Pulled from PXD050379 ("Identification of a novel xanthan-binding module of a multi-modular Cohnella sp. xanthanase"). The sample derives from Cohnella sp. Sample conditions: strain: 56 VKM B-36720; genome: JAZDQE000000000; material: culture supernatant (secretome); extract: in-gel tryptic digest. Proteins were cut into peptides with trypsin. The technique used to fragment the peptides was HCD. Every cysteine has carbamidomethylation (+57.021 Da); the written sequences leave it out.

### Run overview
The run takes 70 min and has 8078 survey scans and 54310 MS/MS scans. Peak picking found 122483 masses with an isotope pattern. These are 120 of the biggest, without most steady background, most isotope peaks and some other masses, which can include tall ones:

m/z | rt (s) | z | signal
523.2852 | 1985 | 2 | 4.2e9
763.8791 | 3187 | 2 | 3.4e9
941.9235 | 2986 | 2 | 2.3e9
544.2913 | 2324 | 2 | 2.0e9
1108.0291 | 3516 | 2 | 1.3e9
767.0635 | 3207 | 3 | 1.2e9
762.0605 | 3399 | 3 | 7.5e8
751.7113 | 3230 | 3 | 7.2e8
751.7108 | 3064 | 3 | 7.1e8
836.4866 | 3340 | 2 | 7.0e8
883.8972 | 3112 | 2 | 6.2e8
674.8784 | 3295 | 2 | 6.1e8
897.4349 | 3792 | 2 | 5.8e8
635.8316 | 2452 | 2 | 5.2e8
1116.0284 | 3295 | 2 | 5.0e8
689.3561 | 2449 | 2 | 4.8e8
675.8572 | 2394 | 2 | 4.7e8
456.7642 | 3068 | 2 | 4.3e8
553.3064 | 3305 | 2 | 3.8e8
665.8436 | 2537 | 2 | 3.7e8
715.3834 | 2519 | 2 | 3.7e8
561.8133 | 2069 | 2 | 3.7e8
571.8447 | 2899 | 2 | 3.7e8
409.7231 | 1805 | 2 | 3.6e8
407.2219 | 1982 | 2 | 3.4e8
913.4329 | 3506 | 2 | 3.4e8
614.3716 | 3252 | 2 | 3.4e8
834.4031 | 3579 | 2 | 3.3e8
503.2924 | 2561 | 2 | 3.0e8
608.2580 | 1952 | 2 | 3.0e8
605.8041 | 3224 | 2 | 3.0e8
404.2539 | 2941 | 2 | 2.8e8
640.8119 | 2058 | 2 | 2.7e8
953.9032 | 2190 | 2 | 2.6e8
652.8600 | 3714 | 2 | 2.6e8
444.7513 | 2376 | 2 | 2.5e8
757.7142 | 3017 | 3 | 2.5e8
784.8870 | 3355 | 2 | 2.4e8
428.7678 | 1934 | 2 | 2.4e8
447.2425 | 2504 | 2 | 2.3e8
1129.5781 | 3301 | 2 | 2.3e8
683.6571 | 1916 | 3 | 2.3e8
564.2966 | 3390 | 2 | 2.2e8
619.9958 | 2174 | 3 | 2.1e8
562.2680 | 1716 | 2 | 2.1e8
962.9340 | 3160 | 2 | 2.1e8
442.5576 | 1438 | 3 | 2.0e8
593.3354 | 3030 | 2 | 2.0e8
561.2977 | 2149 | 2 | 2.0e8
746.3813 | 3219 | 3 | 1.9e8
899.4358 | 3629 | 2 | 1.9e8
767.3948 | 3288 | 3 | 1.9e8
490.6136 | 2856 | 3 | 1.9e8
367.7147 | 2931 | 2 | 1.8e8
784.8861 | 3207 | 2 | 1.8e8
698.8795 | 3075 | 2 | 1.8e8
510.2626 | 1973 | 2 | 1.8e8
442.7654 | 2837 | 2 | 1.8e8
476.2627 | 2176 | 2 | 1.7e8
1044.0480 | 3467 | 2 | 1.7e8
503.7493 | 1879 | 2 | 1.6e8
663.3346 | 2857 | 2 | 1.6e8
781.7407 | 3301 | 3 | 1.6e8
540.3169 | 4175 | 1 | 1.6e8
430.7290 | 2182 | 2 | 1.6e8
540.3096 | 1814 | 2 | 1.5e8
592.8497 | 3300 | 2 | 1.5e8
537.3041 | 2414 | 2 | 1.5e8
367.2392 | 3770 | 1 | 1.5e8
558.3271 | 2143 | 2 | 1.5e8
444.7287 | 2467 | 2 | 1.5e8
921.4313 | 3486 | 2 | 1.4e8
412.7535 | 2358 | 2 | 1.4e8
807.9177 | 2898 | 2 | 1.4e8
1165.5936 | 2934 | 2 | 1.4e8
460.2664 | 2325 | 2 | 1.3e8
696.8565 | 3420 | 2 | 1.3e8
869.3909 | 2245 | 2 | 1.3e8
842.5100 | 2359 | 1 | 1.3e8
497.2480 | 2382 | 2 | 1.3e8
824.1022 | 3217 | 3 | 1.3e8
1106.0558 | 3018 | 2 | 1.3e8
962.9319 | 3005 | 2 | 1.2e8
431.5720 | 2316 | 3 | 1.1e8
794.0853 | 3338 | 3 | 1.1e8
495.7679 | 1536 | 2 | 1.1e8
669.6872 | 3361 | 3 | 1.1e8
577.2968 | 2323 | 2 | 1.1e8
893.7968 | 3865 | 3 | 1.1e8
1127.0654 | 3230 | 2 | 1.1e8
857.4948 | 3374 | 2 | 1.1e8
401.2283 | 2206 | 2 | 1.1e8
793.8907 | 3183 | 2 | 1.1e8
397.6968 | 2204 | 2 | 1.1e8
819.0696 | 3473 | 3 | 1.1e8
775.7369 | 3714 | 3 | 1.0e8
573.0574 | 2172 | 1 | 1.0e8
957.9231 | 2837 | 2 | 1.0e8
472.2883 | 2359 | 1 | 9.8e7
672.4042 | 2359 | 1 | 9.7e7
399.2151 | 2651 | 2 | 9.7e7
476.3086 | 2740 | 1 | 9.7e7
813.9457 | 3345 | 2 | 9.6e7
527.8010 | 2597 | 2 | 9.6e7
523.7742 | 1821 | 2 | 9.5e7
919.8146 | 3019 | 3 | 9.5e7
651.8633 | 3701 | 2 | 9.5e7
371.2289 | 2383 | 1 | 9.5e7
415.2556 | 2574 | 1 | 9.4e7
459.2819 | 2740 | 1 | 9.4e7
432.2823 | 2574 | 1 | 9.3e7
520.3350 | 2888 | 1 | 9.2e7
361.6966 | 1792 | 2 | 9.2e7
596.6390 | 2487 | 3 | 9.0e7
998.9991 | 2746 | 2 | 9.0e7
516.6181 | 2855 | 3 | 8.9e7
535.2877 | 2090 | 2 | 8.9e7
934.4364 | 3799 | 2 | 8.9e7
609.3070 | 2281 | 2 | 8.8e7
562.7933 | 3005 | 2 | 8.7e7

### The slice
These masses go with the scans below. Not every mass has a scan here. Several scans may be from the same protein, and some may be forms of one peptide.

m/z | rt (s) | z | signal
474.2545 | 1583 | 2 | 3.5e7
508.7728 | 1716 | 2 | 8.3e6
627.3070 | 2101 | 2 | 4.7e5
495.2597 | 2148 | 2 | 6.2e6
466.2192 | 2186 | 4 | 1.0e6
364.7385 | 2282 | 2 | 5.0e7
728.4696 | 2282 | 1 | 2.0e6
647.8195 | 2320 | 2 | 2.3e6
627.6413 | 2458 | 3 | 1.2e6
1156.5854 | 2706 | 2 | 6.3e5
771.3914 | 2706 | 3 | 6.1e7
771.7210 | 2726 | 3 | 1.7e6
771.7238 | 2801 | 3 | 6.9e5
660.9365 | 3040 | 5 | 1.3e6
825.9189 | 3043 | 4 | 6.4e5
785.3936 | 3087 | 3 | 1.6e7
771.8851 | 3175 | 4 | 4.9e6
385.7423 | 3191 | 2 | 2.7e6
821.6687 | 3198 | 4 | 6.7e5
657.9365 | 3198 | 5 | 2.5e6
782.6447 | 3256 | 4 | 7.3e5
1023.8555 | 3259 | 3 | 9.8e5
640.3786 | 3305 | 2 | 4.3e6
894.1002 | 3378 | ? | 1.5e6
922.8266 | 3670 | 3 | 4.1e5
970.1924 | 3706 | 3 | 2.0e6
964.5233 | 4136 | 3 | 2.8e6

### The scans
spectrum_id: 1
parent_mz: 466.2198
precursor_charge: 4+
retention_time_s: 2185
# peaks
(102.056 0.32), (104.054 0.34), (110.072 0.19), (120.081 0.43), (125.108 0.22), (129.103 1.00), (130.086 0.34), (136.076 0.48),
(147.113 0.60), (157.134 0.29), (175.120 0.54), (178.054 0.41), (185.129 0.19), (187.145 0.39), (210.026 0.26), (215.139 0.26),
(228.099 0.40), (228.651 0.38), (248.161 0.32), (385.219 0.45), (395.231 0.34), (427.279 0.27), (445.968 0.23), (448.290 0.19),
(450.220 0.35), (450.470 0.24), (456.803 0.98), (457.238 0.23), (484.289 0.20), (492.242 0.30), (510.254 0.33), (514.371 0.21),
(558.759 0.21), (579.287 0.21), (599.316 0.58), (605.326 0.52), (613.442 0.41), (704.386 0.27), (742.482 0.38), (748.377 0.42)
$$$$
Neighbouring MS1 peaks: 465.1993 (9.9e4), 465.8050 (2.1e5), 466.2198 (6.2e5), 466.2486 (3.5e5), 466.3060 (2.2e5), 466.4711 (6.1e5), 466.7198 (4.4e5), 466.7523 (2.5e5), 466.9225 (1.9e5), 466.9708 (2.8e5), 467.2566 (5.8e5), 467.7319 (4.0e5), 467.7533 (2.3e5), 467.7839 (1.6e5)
Proposed peptide: IRDVDM(+15.99)AKEM(+15.99)MDFTK [low]; or IRDVDM(+15.99)AKEMM(+15.99)DFTK [low]; or IRDVDMAKEM(+15.99)M(+15.99)DFTK [very low]
The site of the modification is ambiguous.
Protein: Flagellin (KB449_35815, A0ABT6TU15, Cohnella hashimotonis)
Ion assignments (first sequence): y1 at 147.11; y2 at 248.16; y3 at 395.23; y4 at 510.25; y9²⁺ at 558.76; b3 at 385.22; b4 at 484.29; b5 at 599.32; y1-H2O at 129.10; y1-NH3 at 130.09; y4-H2O at 492.24; prec-CH4SO⁴⁺ at 450.22; Imm-E at 102.06; Imm-M at 104.05; Imm-F at 120.08; prec-CH4SO⁴⁺ M+1 at 450.47

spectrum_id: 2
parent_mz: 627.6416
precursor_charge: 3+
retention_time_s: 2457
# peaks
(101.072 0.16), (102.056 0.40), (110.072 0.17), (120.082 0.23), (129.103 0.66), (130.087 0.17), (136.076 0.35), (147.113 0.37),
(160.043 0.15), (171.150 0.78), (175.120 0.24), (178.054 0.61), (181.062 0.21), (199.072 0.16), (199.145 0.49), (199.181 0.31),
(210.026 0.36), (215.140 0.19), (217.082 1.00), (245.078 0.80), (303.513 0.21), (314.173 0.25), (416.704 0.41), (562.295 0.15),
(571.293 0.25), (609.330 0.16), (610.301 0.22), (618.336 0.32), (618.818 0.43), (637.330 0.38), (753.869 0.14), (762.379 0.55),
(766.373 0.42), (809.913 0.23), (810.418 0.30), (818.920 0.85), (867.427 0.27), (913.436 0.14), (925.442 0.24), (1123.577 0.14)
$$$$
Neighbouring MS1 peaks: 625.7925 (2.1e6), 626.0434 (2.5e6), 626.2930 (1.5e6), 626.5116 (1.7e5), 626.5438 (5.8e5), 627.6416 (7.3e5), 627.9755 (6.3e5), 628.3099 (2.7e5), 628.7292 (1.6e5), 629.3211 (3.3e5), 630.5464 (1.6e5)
Proposed peptide: DEIDRIGNTTEFNTQK [high]
Protein: Flagellin (KB449_35815, A0ABT6TU15, Cohnella hashimotonis)
Ion assignments: y1 at 147.11; y5 at 637.33; y6 at 766.37; y7 at 867.43; y13²⁺ at 762.38; y14²⁺ at 818.92; b2 at 245.08; b8 at 913.44; y1-H2O at 129.10; y1-NH3 at 130.09; y13-NH3²⁺ at 753.87; y14-H2O²⁺ at 809.91; y14-NH3²⁺ at 810.42; a2 at 217.08; Imm-Q at 101.07; Imm-E at 102.06; Imm-F at 120.08

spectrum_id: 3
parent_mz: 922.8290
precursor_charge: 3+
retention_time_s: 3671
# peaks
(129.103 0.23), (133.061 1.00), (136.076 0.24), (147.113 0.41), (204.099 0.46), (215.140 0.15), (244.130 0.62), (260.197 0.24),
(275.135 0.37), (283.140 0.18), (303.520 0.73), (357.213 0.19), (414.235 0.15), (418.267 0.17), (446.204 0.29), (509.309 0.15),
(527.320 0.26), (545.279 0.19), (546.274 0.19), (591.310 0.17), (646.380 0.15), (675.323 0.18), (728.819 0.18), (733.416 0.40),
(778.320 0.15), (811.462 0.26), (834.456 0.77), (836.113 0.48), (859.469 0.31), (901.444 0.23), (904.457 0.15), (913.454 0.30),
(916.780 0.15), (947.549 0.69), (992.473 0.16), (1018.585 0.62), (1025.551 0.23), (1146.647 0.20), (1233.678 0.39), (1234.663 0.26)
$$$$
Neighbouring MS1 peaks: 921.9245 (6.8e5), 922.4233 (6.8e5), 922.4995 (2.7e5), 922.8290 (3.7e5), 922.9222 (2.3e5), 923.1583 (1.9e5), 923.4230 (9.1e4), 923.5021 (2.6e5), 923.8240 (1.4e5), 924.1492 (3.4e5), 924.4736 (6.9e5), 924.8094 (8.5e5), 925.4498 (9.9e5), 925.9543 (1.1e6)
Proposed peptide: TAALGLSAVDVSTATSASQALDSLDSAIK with an M+3 precursor [high]
Protein: Flagellin (KB449_35815, A0ABT6TU15, Cohnella hashimotonis)
Ion assignments: y1 at 147.11; y2 at 260.20; y4 at 418.27; y6 at 646.38; y7 at 733.42; b3 at 244.13; b4 at 357.21; b5 at 414.24; b6 at 527.32; y1-H2O at 129.10; b6-H2O at 509.31

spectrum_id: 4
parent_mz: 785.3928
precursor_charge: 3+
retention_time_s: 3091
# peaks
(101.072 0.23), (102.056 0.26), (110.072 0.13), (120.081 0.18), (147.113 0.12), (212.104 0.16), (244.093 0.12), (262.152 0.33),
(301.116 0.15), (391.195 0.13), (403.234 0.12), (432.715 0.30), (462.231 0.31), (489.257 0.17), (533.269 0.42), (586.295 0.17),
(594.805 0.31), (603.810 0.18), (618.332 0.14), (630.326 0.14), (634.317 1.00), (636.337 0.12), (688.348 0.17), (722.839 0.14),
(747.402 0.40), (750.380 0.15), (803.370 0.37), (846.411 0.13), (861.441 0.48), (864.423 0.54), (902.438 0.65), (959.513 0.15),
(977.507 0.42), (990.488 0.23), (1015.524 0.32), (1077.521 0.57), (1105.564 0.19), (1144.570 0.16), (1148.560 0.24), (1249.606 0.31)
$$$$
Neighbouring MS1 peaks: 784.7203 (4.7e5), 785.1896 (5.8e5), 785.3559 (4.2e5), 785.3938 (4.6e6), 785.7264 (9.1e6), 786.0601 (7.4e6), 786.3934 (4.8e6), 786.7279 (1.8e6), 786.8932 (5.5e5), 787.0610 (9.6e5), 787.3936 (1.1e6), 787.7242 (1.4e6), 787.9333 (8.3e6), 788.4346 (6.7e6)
Proposed peptide: (+42.01)-LEHTINNLQTASENLTAAESR [moderate]
Protein: Flagellin (KB449_35815, A0ABT6TU15, Cohnella hashimotonis), if the peptide is right
Ion assignments: y2 at 262.15; y3 at 391.20; y4 at 462.23; y5 at 533.27; y6 at 634.32; y7 at 747.40; y8 at 861.44; y9 at 990.49; y10 at 1077.52; y11 at 1148.56; y12 at 1249.61; b5 at 636.34; b6 at 750.38; b7 at 864.42; b7²⁺ at 432.72; b8 at 977.51; b8²⁺ at 489.26; b9 at 1105.56; b10²⁺ at 603.81; b5-H2O at 618.33; b7-H2O at 846.41; b10-H2O²⁺ at 594.81; b11-H2O²⁺ at 630.33; EN internal at 244.09; Imm-Q at 101.07; Imm-E at 102.06; Imm-H at 110.07

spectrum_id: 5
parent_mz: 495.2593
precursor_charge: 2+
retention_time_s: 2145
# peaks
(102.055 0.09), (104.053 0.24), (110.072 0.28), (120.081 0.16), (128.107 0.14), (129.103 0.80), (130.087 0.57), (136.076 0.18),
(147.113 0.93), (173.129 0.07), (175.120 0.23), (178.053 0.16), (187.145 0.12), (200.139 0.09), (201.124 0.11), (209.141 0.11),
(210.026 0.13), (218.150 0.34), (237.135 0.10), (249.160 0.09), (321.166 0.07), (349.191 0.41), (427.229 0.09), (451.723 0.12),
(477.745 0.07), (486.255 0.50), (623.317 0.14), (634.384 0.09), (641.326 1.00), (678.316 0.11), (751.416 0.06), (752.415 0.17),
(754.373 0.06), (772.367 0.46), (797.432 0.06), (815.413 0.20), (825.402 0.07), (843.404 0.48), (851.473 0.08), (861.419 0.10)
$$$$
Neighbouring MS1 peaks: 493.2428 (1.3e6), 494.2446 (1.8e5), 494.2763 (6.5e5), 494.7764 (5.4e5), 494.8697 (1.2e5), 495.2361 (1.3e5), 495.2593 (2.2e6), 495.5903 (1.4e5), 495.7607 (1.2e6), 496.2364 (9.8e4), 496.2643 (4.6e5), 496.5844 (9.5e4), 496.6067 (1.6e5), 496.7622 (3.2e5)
Proposed peptide: (+42.01)-IRDVDMAK [high]
Protein: Flagellin (KB449_35815, A0ABT6TU15, Cohnella hashimotonis)
Ion assignments: y1 at 147.11; y2 at 218.15; y3 at 349.19; y6 at 678.32; b3 at 427.23; b5 at 641.33; b5²⁺ at 321.17; b6 at 772.37; b7 at 843.40; y1-H2O at 129.10; y1-NH3 at 130.09; y2-H2O at 200.14; y2-NH3 at 201.12; b5-H2O at 623.32; b7-H2O at 825.40; a1 at 128.11; a7 at 815.41; prec-H2O²⁺ at 486.26; Imm-M at 104.05

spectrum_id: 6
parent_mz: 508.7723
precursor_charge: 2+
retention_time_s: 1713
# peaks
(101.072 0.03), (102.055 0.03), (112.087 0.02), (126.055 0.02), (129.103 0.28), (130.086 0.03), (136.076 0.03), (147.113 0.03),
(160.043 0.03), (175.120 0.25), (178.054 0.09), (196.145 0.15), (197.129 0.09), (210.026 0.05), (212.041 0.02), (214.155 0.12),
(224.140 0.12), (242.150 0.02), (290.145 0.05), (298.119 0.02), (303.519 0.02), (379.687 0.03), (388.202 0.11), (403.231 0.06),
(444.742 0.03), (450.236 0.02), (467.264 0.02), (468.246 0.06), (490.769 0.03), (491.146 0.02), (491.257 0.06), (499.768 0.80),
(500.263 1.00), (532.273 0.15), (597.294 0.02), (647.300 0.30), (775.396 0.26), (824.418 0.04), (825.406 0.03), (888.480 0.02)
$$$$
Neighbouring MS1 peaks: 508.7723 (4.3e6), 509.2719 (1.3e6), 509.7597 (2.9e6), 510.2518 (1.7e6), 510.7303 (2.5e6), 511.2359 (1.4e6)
Proposed peptide: QLKDEIDR [very high]
Protein: Flagellin (KB449_35815, A0ABT6TU15, Cohnella hashimotonis)
Ion assignments: y1 at 175.12; y2 at 290.15; y3 at 403.23; y4 at 532.27; y5 at 647.30; y6 at 775.40; y6²⁺ at 388.20; y7 at 888.48; y7²⁺ at 444.74; b2 at 242.15; y6-NH3²⁺ at 379.69; b2-H2O at 224.14; b4-H2O at 467.26; b4-NH3 at 468.25; b5-NH3 at 597.29; b7-H2O at 824.42; b7-NH3 at 825.41; a1 at 101.07; a2 at 214.16; prec-H2O²⁺ at 499.77; prec-NH3²⁺ at 500.26; Imm-E at 102.06; Imm-R-NH3 at 112.09

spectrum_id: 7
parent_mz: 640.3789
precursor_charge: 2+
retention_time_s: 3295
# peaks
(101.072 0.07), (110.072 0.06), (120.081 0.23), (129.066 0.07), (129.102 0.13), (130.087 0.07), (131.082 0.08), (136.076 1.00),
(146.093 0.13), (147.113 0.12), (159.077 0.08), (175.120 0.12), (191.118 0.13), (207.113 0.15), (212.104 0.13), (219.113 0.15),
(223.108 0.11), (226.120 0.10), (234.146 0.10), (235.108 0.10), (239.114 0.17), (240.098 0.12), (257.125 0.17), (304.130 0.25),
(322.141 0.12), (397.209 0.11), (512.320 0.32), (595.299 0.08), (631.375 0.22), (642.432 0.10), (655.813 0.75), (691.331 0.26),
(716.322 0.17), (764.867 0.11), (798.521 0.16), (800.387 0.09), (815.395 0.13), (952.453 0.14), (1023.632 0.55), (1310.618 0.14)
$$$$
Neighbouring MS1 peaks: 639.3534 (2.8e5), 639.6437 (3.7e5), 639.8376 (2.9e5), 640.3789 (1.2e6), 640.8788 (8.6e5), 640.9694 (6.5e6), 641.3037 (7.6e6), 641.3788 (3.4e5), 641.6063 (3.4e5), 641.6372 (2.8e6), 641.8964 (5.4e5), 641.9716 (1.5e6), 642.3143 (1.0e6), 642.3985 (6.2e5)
Proposed peptide: QQPQGVLQLLR [moderate]
Protein: Flagellin (KB449_35815, A0ABT6TU15, Cohnella hashimotonis), if the peptide is right
Ion assignments: y1 at 175.12; y5 at 642.43; y7 at 798.52; y9 at 1023.63; y9²⁺ at 512.32; b2 at 257.13; b2-H2O at 239.11; b2-NH3 at 240.10; a1 at 101.07; prec-H2O²⁺ at 631.38

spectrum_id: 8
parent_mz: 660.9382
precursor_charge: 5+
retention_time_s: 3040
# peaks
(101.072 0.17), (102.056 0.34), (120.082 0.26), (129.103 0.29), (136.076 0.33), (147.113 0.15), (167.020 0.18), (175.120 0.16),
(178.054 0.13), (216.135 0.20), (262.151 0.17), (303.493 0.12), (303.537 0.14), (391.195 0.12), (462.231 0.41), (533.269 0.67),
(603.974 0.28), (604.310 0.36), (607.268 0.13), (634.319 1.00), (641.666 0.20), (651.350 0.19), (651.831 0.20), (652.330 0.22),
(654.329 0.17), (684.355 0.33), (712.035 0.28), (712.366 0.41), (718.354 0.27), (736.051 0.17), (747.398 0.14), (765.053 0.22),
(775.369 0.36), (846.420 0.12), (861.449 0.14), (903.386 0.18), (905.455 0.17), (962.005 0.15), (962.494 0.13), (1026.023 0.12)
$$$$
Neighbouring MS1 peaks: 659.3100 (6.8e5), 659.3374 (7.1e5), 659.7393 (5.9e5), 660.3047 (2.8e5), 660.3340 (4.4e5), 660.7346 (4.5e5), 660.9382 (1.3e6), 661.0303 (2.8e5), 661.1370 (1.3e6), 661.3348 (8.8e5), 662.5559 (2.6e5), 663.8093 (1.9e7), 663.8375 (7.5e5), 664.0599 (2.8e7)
Proposed peptide: SKM(+15.99)GAVQNRLEHTINNLQTASENLTAAESR with an M+1 precursor [high]
Protein: Flagellin (KB449_35815, A0ABT6TU15, Cohnella hashimotonis)
Ion assignments: y1 at 175.12; y2 at 262.15; y3 at 391.20; y4 at 462.23; y5 at 533.27; y6 at 634.32; y7 at 747.40; y8 at 861.45; b2 at 216.14; b7 at 718.35; b12²⁺ at 684.36; b16²⁺ at 905.46; b16³⁺ at 603.97; b17²⁺ at 962.01; b17³⁺ at 641.67; b18²⁺ at 1026.02; Imm-Q at 101.07; Imm-E at 102.06; b16³⁺ M+1 at 604.31

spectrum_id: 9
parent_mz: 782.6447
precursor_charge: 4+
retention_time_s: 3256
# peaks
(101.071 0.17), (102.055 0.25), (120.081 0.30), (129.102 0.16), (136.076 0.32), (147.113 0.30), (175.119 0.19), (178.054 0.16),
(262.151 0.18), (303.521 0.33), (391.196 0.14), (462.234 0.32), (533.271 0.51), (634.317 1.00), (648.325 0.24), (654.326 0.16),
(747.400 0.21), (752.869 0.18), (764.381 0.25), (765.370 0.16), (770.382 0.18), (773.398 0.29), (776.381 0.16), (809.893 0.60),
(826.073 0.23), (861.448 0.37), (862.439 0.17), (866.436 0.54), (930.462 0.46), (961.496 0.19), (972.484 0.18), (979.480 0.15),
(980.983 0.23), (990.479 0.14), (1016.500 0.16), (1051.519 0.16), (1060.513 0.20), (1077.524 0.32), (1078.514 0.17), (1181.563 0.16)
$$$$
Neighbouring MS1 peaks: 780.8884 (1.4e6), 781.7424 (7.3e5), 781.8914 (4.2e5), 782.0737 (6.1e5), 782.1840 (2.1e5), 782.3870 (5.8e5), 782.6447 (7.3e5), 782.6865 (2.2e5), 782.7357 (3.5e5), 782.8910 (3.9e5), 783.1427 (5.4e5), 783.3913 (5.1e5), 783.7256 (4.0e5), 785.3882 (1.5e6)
Proposed peptide: (+43.01)-M(+15.99)GAVQNRLEHTINNLQTASENLTAAESR [very low]
Protein: Flagellin (KB449_35815, A0ABT6TU15, Cohnella hashimotonis), if the peptide is right
Ion assignments: y1 at 175.12; y2 at 262.15; y3 at 391.20; y4 at 462.23; y5 at 533.27; y6 at 634.32; y7 at 747.40; y8 at 861.45; y9 at 990.48; y10 at 1077.52; y9-H2O at 972.48; b19-H2O²⁺ at 1060.51; Imm-Q at 101.07; Imm-E at 102.06

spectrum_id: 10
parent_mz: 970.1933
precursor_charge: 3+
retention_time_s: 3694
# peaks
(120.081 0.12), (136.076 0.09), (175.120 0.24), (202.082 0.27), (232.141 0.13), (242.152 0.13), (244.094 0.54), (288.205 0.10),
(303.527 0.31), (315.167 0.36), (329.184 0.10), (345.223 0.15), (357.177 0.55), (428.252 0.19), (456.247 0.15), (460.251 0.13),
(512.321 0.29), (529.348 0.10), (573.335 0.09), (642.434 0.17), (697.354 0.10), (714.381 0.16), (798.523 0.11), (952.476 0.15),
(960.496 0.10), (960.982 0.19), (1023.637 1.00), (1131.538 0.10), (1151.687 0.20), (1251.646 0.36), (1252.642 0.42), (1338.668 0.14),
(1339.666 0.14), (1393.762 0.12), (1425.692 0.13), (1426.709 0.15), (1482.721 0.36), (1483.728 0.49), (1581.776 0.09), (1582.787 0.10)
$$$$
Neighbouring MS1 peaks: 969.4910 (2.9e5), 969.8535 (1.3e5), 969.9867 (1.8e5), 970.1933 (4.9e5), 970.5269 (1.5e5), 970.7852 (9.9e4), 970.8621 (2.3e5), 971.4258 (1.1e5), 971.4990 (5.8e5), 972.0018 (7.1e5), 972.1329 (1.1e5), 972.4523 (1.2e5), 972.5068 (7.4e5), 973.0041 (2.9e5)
Proposed peptide: SNILSQAAQAM(+15.99)LAQANQQPQGVLQLLR with an M+1 precursor [high]
Protein: Flagellin (KB449_35815, A0ABT6TU15, Cohnella hashimotonis)
Ion assignments: y1 at 175.12; y2 at 288.21; y4 at 529.35; y5 at 642.43; y7 at 798.52; y9 at 1023.64; y9²⁺ at 512.32; y10 at 1151.69; b2 at 202.08; b3 at 315.17; b4 at 428.25; b7 at 714.38; b7-NH3 at 697.35; b14-NH3 at 1426.71; LQ internal at 242.15; LSQ internal at 329.18

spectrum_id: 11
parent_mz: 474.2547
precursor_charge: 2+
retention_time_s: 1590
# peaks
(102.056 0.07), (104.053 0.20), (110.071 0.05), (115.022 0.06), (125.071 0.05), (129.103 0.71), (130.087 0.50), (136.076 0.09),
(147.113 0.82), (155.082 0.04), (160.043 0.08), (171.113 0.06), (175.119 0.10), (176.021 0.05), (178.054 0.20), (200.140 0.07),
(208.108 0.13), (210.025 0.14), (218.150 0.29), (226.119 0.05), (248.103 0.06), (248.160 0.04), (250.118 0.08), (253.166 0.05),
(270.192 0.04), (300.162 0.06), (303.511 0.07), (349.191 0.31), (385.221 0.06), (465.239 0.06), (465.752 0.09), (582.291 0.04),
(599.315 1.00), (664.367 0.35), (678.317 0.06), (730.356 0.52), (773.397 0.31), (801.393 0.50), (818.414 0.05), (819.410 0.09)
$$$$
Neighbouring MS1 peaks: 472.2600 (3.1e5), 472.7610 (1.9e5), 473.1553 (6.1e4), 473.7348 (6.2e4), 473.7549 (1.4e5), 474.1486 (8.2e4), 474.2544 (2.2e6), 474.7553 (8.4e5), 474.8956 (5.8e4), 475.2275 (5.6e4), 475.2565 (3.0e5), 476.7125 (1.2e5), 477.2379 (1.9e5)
Relative to scan 5, the neutral mass is about 42.01 Da lighter. The peaks in common include that scan's y1, y2, y3 and y6. Moved by the same mass, divided by the ion's charge: that scan's b3 to 385.22, b5 to 599.32, b5²⁺ to 300.16, b6 to 730.36, b7 to 801.39.
Proposed peptide: IRDVDMAK [very high]
Protein: Flagellin (KB449_35815, A0ABT6TU15, Cohnella hashimotonis)
Ion assignments: y1 at 147.11; y2 at 218.15; y3 at 349.19; y6 at 678.32; b2 at 270.19; b3 at 385.22; b5 at 599.32; b5²⁺ at 300.16; b6 at 730.36; b7 at 801.39; y1-H2O at 129.10; y1-NH3 at 130.09; y2-H2O at 200.14; b2-NH3 at 253.17; b5-NH3 at 582.29; a7 at 773.40; Imm-M at 104.05

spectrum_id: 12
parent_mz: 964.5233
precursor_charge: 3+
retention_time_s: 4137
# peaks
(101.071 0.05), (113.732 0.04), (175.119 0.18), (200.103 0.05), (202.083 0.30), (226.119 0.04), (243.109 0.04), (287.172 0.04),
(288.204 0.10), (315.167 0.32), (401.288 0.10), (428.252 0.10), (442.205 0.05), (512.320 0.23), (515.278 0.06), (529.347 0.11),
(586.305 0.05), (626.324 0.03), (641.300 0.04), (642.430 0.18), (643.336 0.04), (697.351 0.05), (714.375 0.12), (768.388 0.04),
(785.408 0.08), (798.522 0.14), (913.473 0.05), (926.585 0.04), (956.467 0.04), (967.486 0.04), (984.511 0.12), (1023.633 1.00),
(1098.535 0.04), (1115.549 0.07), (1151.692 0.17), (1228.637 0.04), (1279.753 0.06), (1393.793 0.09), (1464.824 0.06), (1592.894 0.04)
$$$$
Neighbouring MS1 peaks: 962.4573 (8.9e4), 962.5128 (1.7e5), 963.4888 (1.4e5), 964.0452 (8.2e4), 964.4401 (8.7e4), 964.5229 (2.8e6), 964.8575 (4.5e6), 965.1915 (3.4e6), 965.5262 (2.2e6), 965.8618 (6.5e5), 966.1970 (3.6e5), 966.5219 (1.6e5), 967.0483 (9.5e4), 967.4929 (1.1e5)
Proposed peptide: SNILSQAAQAMLAQANQQPQGVLQLLR [very high]
Protein: Flagellin (KB449_35815, A0ABT6TU15, Cohnella hashimotonis)
Ion assignments: y1 at 175.12; y2 at 288.20; y3 at 401.29; y4 at 529.35; y5 at 642.43; y7 at 798.52; y8 at 926.59; y9 at 1023.63; y9²⁺ at 512.32; y10 at 1151.69; y11 at 1279.75; y12 at 1393.79; y13 at 1464.82; y14 at 1592.89; b2 at 202.08; b3 at 315.17; b4 at 428.25; b5 at 515.28; b6 at 643.34; b7 at 714.38; b9 at 913.47; b10 at 984.51; b11 at 1115.55; b12 at 1228.64; b7-NH3 at 697.35; b8-NH3 at 768.39; b10-NH3 at 967.49; b11-NH3 at 1098.54; a3 at 287.17; QA internal at 200.10; QP internal at 226.12; NQ internal at 243.11; QANQ internal at 442.21; Imm-Q at 101.07

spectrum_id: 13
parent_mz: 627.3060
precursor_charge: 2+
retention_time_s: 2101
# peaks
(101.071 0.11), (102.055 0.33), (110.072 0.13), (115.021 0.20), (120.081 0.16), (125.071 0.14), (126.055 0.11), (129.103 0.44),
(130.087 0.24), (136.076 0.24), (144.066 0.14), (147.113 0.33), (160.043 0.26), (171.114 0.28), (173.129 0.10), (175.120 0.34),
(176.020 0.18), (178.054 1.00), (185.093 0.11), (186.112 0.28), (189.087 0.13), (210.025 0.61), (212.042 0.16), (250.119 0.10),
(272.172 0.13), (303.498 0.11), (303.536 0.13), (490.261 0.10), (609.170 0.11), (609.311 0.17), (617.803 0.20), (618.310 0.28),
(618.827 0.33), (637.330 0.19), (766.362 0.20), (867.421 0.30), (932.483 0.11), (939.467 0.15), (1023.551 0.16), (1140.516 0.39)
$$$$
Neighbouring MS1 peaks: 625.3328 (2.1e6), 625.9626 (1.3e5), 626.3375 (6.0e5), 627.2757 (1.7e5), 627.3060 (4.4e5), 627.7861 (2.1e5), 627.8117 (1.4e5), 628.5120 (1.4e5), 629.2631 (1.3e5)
Compared with scan 2, this peptide measures about 627.31 Da lighter. The peaks in common include scan 2's y1, y5 and y7.
Proposed peptide: IGN(+0.98)TTEFNTQK [very high]
Protein: Flagellin (KB449_35815, A0ABT6TU15, Cohnella hashimotonis)
Ion assignments: y1 at 147.11; y4 at 490.26; y5 at 637.33; y7 at 867.42; y10 at 1140.52; b2 at 171.11; y1-H2O at 129.10; y1-NH3 at 130.09; Imm-Q at 101.07; Imm-E at 102.06; Imm-F at 120.08

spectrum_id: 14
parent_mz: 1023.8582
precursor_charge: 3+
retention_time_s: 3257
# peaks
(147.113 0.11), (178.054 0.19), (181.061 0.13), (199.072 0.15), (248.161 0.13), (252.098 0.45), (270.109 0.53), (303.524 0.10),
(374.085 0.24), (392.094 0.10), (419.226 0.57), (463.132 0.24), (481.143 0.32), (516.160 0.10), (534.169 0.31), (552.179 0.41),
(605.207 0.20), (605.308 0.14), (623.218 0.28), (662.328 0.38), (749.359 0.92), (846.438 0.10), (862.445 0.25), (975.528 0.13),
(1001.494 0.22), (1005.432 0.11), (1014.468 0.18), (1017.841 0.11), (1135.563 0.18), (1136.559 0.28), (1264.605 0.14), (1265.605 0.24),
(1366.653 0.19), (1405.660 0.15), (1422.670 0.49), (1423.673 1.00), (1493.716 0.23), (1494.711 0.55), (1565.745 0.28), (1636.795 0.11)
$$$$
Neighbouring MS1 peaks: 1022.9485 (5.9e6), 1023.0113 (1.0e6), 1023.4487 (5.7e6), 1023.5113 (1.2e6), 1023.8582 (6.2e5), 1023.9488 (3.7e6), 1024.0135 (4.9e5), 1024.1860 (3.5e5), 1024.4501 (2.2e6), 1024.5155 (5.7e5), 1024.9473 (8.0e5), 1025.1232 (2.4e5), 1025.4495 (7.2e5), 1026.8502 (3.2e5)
Proposed peptide: MGAVQNRLEHTINNLQTASENLTAAESR with an M+1 precursor [very low]
Protein: Flagellin (KB449_35815, A0ABT6TU15, Cohnella hashimotonis), if the peptide is right
Ion assignments: b10 at 1136.56; b15²⁺ at 846.44; prec-NH3³⁺ at 1017.84

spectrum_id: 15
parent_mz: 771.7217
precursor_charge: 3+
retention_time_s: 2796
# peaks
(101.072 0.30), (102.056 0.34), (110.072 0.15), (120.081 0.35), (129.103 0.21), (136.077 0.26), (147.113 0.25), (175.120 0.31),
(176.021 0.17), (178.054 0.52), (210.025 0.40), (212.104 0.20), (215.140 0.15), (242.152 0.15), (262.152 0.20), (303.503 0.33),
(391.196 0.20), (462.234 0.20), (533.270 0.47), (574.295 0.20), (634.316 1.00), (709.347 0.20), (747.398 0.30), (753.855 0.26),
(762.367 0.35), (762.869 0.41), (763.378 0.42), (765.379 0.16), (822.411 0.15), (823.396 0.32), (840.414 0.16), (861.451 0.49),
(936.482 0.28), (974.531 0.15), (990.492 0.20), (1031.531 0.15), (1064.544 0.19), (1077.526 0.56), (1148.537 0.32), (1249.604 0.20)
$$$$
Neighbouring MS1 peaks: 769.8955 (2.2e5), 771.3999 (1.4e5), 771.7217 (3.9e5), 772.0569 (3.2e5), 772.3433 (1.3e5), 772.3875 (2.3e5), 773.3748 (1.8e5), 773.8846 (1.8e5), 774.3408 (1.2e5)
Proposed peptide: LEHTIN(+0.98)NLQTASENLTAAESR [moderate]; or LEHTINN(+0.98)LQTASENLTAAESR [very low]
The site of the modification is ambiguous.
Protein: Flagellin (KB449_35815, A0ABT6TU15, Cohnella hashimotonis)
Ion assignments (first sequence): y1 at 175.12; y2 at 262.15; y3 at 391.20; y4 at 462.23; y5 at 533.27; y6 at 634.32; y7 at 747.40; y8 at 861.45; y9 at 990.49; y10 at 1077.53; y11 at 1148.54; y12 at 1249.60; b6 at 709.35; b7 at 823.40; b8 at 936.48; b9 at 1064.54; b15²⁺ at 840.41; b10-H2O²⁺ at 574.30; a2 at 215.14; LQ internal at 242.15; Imm-Q at 101.07; Imm-E at 102.06; Imm-H at 110.07

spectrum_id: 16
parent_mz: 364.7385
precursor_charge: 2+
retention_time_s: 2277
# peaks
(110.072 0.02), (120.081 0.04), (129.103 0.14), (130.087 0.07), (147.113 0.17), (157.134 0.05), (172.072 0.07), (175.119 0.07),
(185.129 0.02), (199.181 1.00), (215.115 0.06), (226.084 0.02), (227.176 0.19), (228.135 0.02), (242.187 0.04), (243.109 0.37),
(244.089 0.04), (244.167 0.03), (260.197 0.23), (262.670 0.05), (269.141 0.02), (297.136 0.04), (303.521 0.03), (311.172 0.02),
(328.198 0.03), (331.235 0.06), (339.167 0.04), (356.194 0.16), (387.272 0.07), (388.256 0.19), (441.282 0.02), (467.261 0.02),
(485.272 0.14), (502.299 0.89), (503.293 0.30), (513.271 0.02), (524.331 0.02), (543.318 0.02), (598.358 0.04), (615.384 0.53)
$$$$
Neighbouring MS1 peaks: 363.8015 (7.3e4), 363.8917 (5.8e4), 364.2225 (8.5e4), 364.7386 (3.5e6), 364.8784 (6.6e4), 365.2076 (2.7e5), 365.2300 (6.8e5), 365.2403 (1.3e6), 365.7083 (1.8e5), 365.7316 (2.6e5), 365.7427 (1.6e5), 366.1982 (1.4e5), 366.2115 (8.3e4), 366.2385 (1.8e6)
Proposed peptide: LLNGALK [very high]
Protein: Flagellin (KB449_35815, A0ABT6TU15, Cohnella hashimotonis)
Ion assignments: y1 at 147.11; y2 at 260.20; y3 at 331.24; y4 at 388.26; y5 at 502.30; y6 at 615.38; b2 at 227.18; y1-H2O at 129.10; y1-NH3 at 130.09; y2-H2O at 242.19; y5-NH3 at 485.27; y6-NH3 at 598.36; a2 at 199.18; AL-CO internal at 157.13; NG internal at 172.07; AL internal at 185.13; LN internal at 228.14; NGA internal at 243.11; LNGA internal at 356.19

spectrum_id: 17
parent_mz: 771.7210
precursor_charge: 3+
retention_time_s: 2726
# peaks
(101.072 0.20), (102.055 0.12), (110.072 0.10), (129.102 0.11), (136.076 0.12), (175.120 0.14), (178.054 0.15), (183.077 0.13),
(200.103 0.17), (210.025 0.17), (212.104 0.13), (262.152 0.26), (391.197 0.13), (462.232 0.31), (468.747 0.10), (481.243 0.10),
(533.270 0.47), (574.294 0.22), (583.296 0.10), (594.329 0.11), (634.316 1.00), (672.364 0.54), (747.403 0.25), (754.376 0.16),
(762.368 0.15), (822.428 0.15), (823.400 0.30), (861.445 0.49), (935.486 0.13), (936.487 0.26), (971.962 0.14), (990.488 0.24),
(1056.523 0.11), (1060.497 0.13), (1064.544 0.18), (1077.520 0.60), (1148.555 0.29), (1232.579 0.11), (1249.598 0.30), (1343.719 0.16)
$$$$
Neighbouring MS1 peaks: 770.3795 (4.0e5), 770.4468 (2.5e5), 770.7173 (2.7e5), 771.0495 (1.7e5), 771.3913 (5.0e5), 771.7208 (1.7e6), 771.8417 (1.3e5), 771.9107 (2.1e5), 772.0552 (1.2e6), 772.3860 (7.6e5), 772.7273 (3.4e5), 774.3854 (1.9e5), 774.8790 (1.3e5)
Proposed peptide: LEHTINN(+0.98)LQTASENLTAAESR [low]; or LEHTIN(+0.98)NLQTASENLTAAESR [low]
The site of the modification is ambiguous.
Protein: Flagellin (KB449_35815, A0ABT6TU15, Cohnella hashimotonis)
Ion assignments (first sequence): y1 at 175.12; y2 at 262.15; y3 at 391.20; y4 at 462.23; y5 at 533.27; y6 at 634.32; y7 at 747.40; y8 at 861.45; y9 at 990.49; y10 at 1077.52; y11 at 1148.56; y12 at 1249.60; b4 at 481.24; b5 at 594.33; b7 at 823.40; b8 at 936.49; b8²⁺ at 468.75; b9 at 1064.54; b10²⁺ at 583.30; y10-NH3 at 1060.50; y12-NH3 at 1232.58; b10-H2O²⁺ at 574.29; Imm-Q at 101.07; Imm-E at 102.06; Imm-H at 110.07

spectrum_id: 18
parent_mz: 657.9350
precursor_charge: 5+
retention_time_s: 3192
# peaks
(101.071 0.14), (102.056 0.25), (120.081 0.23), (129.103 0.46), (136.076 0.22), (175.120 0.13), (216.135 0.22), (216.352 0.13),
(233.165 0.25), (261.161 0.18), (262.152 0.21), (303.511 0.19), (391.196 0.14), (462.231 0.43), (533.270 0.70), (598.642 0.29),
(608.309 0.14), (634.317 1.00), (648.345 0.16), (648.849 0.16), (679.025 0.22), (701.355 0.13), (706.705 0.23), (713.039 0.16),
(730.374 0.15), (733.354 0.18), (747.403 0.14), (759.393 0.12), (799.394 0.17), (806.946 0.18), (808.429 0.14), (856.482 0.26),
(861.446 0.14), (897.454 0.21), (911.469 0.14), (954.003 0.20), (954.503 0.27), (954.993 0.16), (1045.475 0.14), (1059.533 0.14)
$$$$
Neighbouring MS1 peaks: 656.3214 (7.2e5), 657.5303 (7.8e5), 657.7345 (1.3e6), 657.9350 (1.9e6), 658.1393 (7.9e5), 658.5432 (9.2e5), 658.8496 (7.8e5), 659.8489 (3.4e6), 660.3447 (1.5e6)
Proposed peptide: SKMGAVQNRLEHTINNLQTASENLTAAESR with an M+2 precursor [low]; or SKMGAVQNRLEHTINNLQ(+0.98)TASENLTAAESR with an M+1 precursor [very low]; or SKMGAVQN(+0.98)RLEHTINNLQTASENLTAAESR with an M+1 precursor [very low]
A deamidated peptide is hard to tell from a heavier isotope of the unmodified one.
Protein: Flagellin (KB449_35815, A0ABT6TU15, Cohnella hashimotonis), if the peptide is right
Ion assignments (first sequence): y1 at 175.12; y2 at 262.15; y3 at 391.20; y4 at 462.23; y5 at 533.27; y6 at 634.32; y7 at 747.40; y8 at 861.45; b2 at 216.14; b16²⁺ at 897.45; b16³⁺ at 598.64; b17²⁺ at 954.00; b18³⁺ at 679.03; y7-NH3 at 730.37; b9-H2O at 954.50; Imm-Q at 101.07; Imm-E at 102.06

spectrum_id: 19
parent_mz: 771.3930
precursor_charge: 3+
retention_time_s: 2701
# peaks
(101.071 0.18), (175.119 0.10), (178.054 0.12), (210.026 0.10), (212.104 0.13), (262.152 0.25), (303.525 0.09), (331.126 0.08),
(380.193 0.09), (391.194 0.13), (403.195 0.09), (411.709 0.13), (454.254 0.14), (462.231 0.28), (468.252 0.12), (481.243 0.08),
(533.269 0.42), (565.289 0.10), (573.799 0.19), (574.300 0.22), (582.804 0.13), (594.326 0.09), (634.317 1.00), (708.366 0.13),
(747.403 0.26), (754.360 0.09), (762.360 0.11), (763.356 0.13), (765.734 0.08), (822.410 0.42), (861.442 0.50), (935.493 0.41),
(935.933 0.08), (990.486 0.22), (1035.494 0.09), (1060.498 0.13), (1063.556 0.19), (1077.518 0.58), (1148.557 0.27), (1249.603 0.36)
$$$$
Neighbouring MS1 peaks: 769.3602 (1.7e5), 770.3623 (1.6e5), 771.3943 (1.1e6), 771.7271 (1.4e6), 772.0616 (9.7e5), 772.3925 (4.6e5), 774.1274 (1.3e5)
Proposed peptide: LEHTINNLQTASENLTAAESR [very high]
Protein: Flagellin (KB449_35815, A0ABT6TU15, Cohnella hashimotonis)
Ion assignments: y1 at 175.12; y2 at 262.15; y3 at 391.19; y4 at 462.23; y5 at 533.27; y6 at 634.32; y7 at 747.40; y8 at 861.44; y9 at 990.49; y10 at 1077.52; y11 at 1148.56; y12 at 1249.60; b3 at 380.19; b4 at 481.24; b5 at 594.33; b6 at 708.37; b7 at 822.41; b7²⁺ at 411.71; b8 at 935.49; b8²⁺ at 468.25; b9 at 1063.56; b10²⁺ at 582.80; y10-NH3 at 1060.50; b7-NH3²⁺ at 403.20; b10-H2O²⁺ at 573.80; SEN internal at 331.13; Imm-Q at 101.07; b10-H2O²⁺ M+1 at 574.30

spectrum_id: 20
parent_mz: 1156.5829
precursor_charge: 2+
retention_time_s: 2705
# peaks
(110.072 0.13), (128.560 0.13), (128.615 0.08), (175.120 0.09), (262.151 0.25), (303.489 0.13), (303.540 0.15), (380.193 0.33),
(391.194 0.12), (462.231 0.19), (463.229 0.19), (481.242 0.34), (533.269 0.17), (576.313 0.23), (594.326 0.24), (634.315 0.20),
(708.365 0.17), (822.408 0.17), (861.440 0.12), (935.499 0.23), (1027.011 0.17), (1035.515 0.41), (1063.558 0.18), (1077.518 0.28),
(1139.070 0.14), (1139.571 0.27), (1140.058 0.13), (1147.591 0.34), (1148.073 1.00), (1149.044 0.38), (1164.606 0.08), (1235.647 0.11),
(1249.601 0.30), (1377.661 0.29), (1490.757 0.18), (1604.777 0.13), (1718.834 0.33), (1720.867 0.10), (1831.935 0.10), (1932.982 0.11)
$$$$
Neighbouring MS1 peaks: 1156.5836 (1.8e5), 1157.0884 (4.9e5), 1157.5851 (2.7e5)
The same neutral mass as scan 19, in a different charge state and at about the same time. The peaks in common include scan 19's y2, y3, y4, y5, y6, y8, y10 and y12.
Proposed peptide: LEHTINNLQTASENLTAAESR [very high]
Protein: Flagellin (KB449_35815, A0ABT6TU15, Cohnella hashimotonis)
Ion assignments: y1 at 175.12; y2 at 262.15; y3 at 391.19; y4 at 462.23; y5 at 533.27; y6 at 634.32; y8 at 861.44; y10 at 1077.52; y12 at 1249.60; y13 at 1377.66; y14 at 1490.76; y15 at 1604.78; y16 at 1718.83; y17 at 1831.94; y18 at 1932.98; y19²⁺ at 1035.52; b3 at 380.19; b4 at 481.24; b5 at 594.33; b6 at 708.37; b7 at 822.41; b8 at 935.50; b9 at 1063.56; b10 at 1164.61; b11 at 1235.65; y19-NH3²⁺ at 1027.01; b4-H2O at 463.23; b5-H2O at 576.31; prec-NH3²⁺ at 1148.07; Imm-H at 110.07

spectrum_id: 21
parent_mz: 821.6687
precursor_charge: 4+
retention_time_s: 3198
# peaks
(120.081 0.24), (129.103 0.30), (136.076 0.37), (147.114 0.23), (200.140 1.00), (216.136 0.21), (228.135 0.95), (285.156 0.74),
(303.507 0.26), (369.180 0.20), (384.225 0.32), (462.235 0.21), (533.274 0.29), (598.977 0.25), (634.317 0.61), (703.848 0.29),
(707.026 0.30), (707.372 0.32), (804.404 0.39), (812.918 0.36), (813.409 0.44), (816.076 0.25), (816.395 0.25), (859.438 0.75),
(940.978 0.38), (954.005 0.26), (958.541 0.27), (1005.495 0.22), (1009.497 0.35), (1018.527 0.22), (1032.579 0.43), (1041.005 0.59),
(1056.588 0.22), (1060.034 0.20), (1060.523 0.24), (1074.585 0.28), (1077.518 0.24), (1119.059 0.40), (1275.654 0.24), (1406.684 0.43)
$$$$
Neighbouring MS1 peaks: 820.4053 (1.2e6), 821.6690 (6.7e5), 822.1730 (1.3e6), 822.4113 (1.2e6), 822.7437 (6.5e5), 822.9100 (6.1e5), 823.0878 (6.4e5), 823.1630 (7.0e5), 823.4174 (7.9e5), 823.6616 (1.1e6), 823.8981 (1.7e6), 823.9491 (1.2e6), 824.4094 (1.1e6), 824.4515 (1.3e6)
Against scan 19, the neutral mass is about 971.49 Da heavier. Shared peaks include that scan's y4, y5, y6 and y10. Shifted by that mass, divided by the ion's charge: scan 19's b8²⁺ to 954.01 (b17²⁺ here).
Proposed peptide: SKMGAVQNRLEHTINNLQTASENLTAAESR [low]
Protein: Flagellin (KB449_35815, A0ABT6TU15, Cohnella hashimotonis), if the peptide is right
Ion assignments: y4 at 462.24; y5 at 533.27; y6 at 634.32; y10 at 1077.52; b2 at 216.14; b8 at 816.40; b17²⁺ at 954.01; b19-NH3²⁺ at 1060.03

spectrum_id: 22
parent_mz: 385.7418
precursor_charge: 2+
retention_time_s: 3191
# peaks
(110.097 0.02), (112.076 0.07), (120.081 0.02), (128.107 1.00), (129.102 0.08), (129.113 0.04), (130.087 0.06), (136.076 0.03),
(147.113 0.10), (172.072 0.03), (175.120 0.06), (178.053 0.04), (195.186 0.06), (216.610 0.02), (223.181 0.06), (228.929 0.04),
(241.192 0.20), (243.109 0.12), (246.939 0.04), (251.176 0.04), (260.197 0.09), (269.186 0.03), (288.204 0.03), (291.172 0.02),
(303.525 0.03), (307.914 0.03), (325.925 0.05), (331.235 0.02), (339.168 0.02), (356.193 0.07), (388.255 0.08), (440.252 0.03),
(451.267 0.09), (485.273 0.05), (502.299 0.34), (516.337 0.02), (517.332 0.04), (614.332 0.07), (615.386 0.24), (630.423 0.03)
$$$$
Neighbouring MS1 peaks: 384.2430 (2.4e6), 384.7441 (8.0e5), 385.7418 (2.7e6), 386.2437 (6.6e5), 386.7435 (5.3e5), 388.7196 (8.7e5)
Against scan 16, the neutral mass is about 42.01 Da heavier. Recurring here: scan 16's y1, y2, y3, y4, y5 and y6. Moved by the same mass: that scan's b2 to 269.19.
Proposed peptide: (+42.01)-LLNGALK [high]
Protein: Flagellin (KB449_35815, A0ABT6TU15, Cohnella hashimotonis)
Ion assignments: y1 at 147.11; y2 at 260.20; y3 at 331.24; y4 at 388.26; y5 at 502.30; y6 at 615.39; b2 at 269.19; b4 at 440.25; y1-H2O at 129.10; y1-NH3 at 130.09; y5-NH3 at 485.27; b2-H2O at 251.18; a1 at 128.11; a2 at 241.19; NG internal at 172.07; NGA internal at 243.11; LNGA internal at 356.19; a1 M+1 at 129.11

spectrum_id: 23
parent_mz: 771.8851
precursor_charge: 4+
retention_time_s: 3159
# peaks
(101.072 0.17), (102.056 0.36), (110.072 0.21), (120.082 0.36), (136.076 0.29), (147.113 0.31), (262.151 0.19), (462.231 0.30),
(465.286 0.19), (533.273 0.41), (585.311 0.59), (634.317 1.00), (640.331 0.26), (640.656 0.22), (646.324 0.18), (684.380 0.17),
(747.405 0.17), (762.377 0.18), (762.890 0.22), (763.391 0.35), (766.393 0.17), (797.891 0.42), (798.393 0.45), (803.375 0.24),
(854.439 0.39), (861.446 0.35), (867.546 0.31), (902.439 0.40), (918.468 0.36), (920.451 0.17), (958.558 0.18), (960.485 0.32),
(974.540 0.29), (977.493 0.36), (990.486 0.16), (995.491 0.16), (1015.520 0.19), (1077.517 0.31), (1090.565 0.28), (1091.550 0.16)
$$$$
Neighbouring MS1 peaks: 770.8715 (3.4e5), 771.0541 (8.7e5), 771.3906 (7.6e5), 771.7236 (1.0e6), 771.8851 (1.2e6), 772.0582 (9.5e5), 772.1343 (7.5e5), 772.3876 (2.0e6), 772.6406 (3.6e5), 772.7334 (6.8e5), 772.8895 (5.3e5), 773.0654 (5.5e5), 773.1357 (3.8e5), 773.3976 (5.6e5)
Compared with scan 19, this peptide measures about 772.35 Da heavier. Recurring here: that scan's y2, y4, y5, y6, y7, y8, y9 and y10. Shifted by that mass, divided by the ion's charge: that scan's b7²⁺ to 797.89 (b14²⁺ here), b8²⁺ to 854.44 (b15²⁺ here).
Proposed peptide: M(+15.99)GAVQNRLEHTINNLQTASENLTAAESR [high]
Protein: Flagellin (KB449_35815, A0ABT6TU15, Cohnella hashimotonis)
Ion assignments: y2 at 262.15; y4 at 462.23; y5 at 533.27; y6 at 634.32; y7 at 747.41; y8 at 861.45; y9 at 990.49; y10 at 1077.52; b14²⁺ at 797.89; b15²⁺ at 854.44; b16²⁺ at 918.47; b17³⁺ at 646.32; b17-NH3²⁺ at 960.49; b18-H2O²⁺ at 995.49; Imm-Q at 101.07; Imm-E at 102.06; Imm-H at 110.07; b14²⁺ M+1 at 798.39

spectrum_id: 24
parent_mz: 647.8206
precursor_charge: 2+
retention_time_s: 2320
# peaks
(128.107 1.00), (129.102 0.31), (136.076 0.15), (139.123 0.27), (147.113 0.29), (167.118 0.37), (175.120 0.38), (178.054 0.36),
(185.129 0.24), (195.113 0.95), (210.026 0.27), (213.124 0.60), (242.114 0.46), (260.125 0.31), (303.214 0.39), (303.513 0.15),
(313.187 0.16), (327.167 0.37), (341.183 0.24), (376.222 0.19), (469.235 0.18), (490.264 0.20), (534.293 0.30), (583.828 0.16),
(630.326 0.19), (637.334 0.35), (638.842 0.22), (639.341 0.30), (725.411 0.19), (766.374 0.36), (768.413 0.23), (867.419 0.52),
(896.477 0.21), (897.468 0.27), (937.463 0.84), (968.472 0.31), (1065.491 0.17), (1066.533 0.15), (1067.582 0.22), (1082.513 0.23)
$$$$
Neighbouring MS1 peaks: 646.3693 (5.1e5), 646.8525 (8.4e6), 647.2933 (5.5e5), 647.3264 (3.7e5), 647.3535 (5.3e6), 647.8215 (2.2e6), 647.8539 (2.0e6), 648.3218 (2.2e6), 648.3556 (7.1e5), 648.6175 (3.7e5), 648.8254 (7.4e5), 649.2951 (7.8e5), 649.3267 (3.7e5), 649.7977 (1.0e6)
Compared with scan 13, the neutral mass is about 41.03 Da heavier. The peaks in common include that scan's y1, y4, y5 and y7.
Proposed peptide: (+42.01)-IGNTTEFNTQK [high]
Protein: Flagellin (KB449_35815, A0ABT6TU15, Cohnella hashimotonis)
Ion assignments: y1 at 147.11; y3 at 376.22; y4 at 490.26; y5 at 637.33; y6 at 766.37; y7 at 867.42; y8 at 968.47; y9 at 1082.51; b2 at 213.12; b3 at 327.17; y1-H2O at 129.10; y9-NH3 at 1065.49; b2-H2O at 195.11; a1 at 128.11; a2 at 185.13

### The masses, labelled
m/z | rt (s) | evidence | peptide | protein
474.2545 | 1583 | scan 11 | IRDVDMAK | Flagellin (A0ABT6TU15)
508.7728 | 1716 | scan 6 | QLKDEIDR | Flagellin (A0ABT6TU15)
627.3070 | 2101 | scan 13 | IGN(+0.98)TTEFNTQK | Flagellin (A0ABT6TU15)
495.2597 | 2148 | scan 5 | (+42.01)-IRDVDMAK | Flagellin (A0ABT6TU15)
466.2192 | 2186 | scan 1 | IRDVDM(+15.99)AKEM(+15.99)MDFTK (site uncertain) | Flagellin (A0ABT6TU15)
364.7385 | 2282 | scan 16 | LLNGALK | Flagellin (A0ABT6TU15)
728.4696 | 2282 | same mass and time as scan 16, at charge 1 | LLNGALK | Flagellin (A0ABT6TU15)
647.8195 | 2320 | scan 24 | (+42.01)-IGNTTEFNTQK | Flagellin (A0ABT6TU15)
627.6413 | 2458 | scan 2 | DEIDRIGNTTEFNTQK | Flagellin (A0ABT6TU15)
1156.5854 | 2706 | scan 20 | LEHTINNLQTASENLTAAESR | Flagellin (A0ABT6TU15)
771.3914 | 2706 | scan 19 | LEHTINNLQTASENLTAAESR | Flagellin (A0ABT6TU15)
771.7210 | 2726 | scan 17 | LEHTINN(+0.98)LQTASENLTAAESR (site uncertain) | Flagellin (A0ABT6TU15)
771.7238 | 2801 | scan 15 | LEHTIN(+0.98)NLQTASENLTAAESR (site uncertain) | Flagellin (A0ABT6TU15)
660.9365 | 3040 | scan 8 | SKM(+15.99)GAVQNRLEHTINNLQTASENLTAAESR with an M+1 precursor | Flagellin (A0ABT6TU15)
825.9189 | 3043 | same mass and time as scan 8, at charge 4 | SKM(+15.99)GAVQNRLEHTINNLQTASENLTAAESR with an M+1 precursor | Flagellin (A0ABT6TU15)
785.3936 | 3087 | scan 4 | (+42.01)-LEHTINNLQTASENLTAAESR (uncertain) | Flagellin (A0ABT6TU15), if the peptide is right
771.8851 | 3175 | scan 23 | M(+15.99)GAVQNRLEHTINNLQTASENLTAAESR | Flagellin (A0ABT6TU15)
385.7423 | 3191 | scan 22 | (+42.01)-LLNGALK | Flagellin (A0ABT6TU15)
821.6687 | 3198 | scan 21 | SKMGAVQNRLEHTINNLQTASENLTAAESR (uncertain) | Flagellin (A0ABT6TU15), if the peptide is right
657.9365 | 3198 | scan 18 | SKMGAVQNRLEHTINNLQTASENLTAAESR with an M+2 precursor (only a guess) | Flagellin (A0ABT6TU15), if the peptide is right
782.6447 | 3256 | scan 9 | (+43.01)-M(+15.99)GAVQNRLEHTINNLQTASENLTAAESR (only a guess) | Flagellin (A0ABT6TU15), if the peptide is right
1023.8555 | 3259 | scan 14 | MGAVQNRLEHTINNLQTASENLTAAESR with an M+1 precursor (only a guess) | Flagellin (A0ABT6TU15), if the peptide is right
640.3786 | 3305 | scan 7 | QQPQGVLQLLR (uncertain) | Flagellin (A0ABT6TU15), if the peptide is right
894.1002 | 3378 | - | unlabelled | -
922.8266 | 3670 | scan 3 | TAALGLSAVDVSTATSASQALDSLDSAIK with an M+3 precursor | Flagellin (A0ABT6TU15)
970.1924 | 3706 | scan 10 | SNILSQAAQAM(+15.99)LAQANQQPQGVLQLLR with an M+1 precursor | Flagellin (A0ABT6TU15)
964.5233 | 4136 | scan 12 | SNILSQAAQAMLAQANQQPQGVLQLLR | Flagellin (A0ABT6TU15)

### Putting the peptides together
- Scans 1, 2, 3, 5, 6, 8, 10, 11, 12, 13, 15, 16, 17, 19, 20, 22, 23 and 24: 11 peptides of Flagellin (KB449_35815, A0ABT6TU15, Cohnella hashimotonis). These scans cover residues 116-141, 432-460 and 467-538 of its 538 residues. Scans 4, 7, 9, 14, 18 and 21 may belong here too.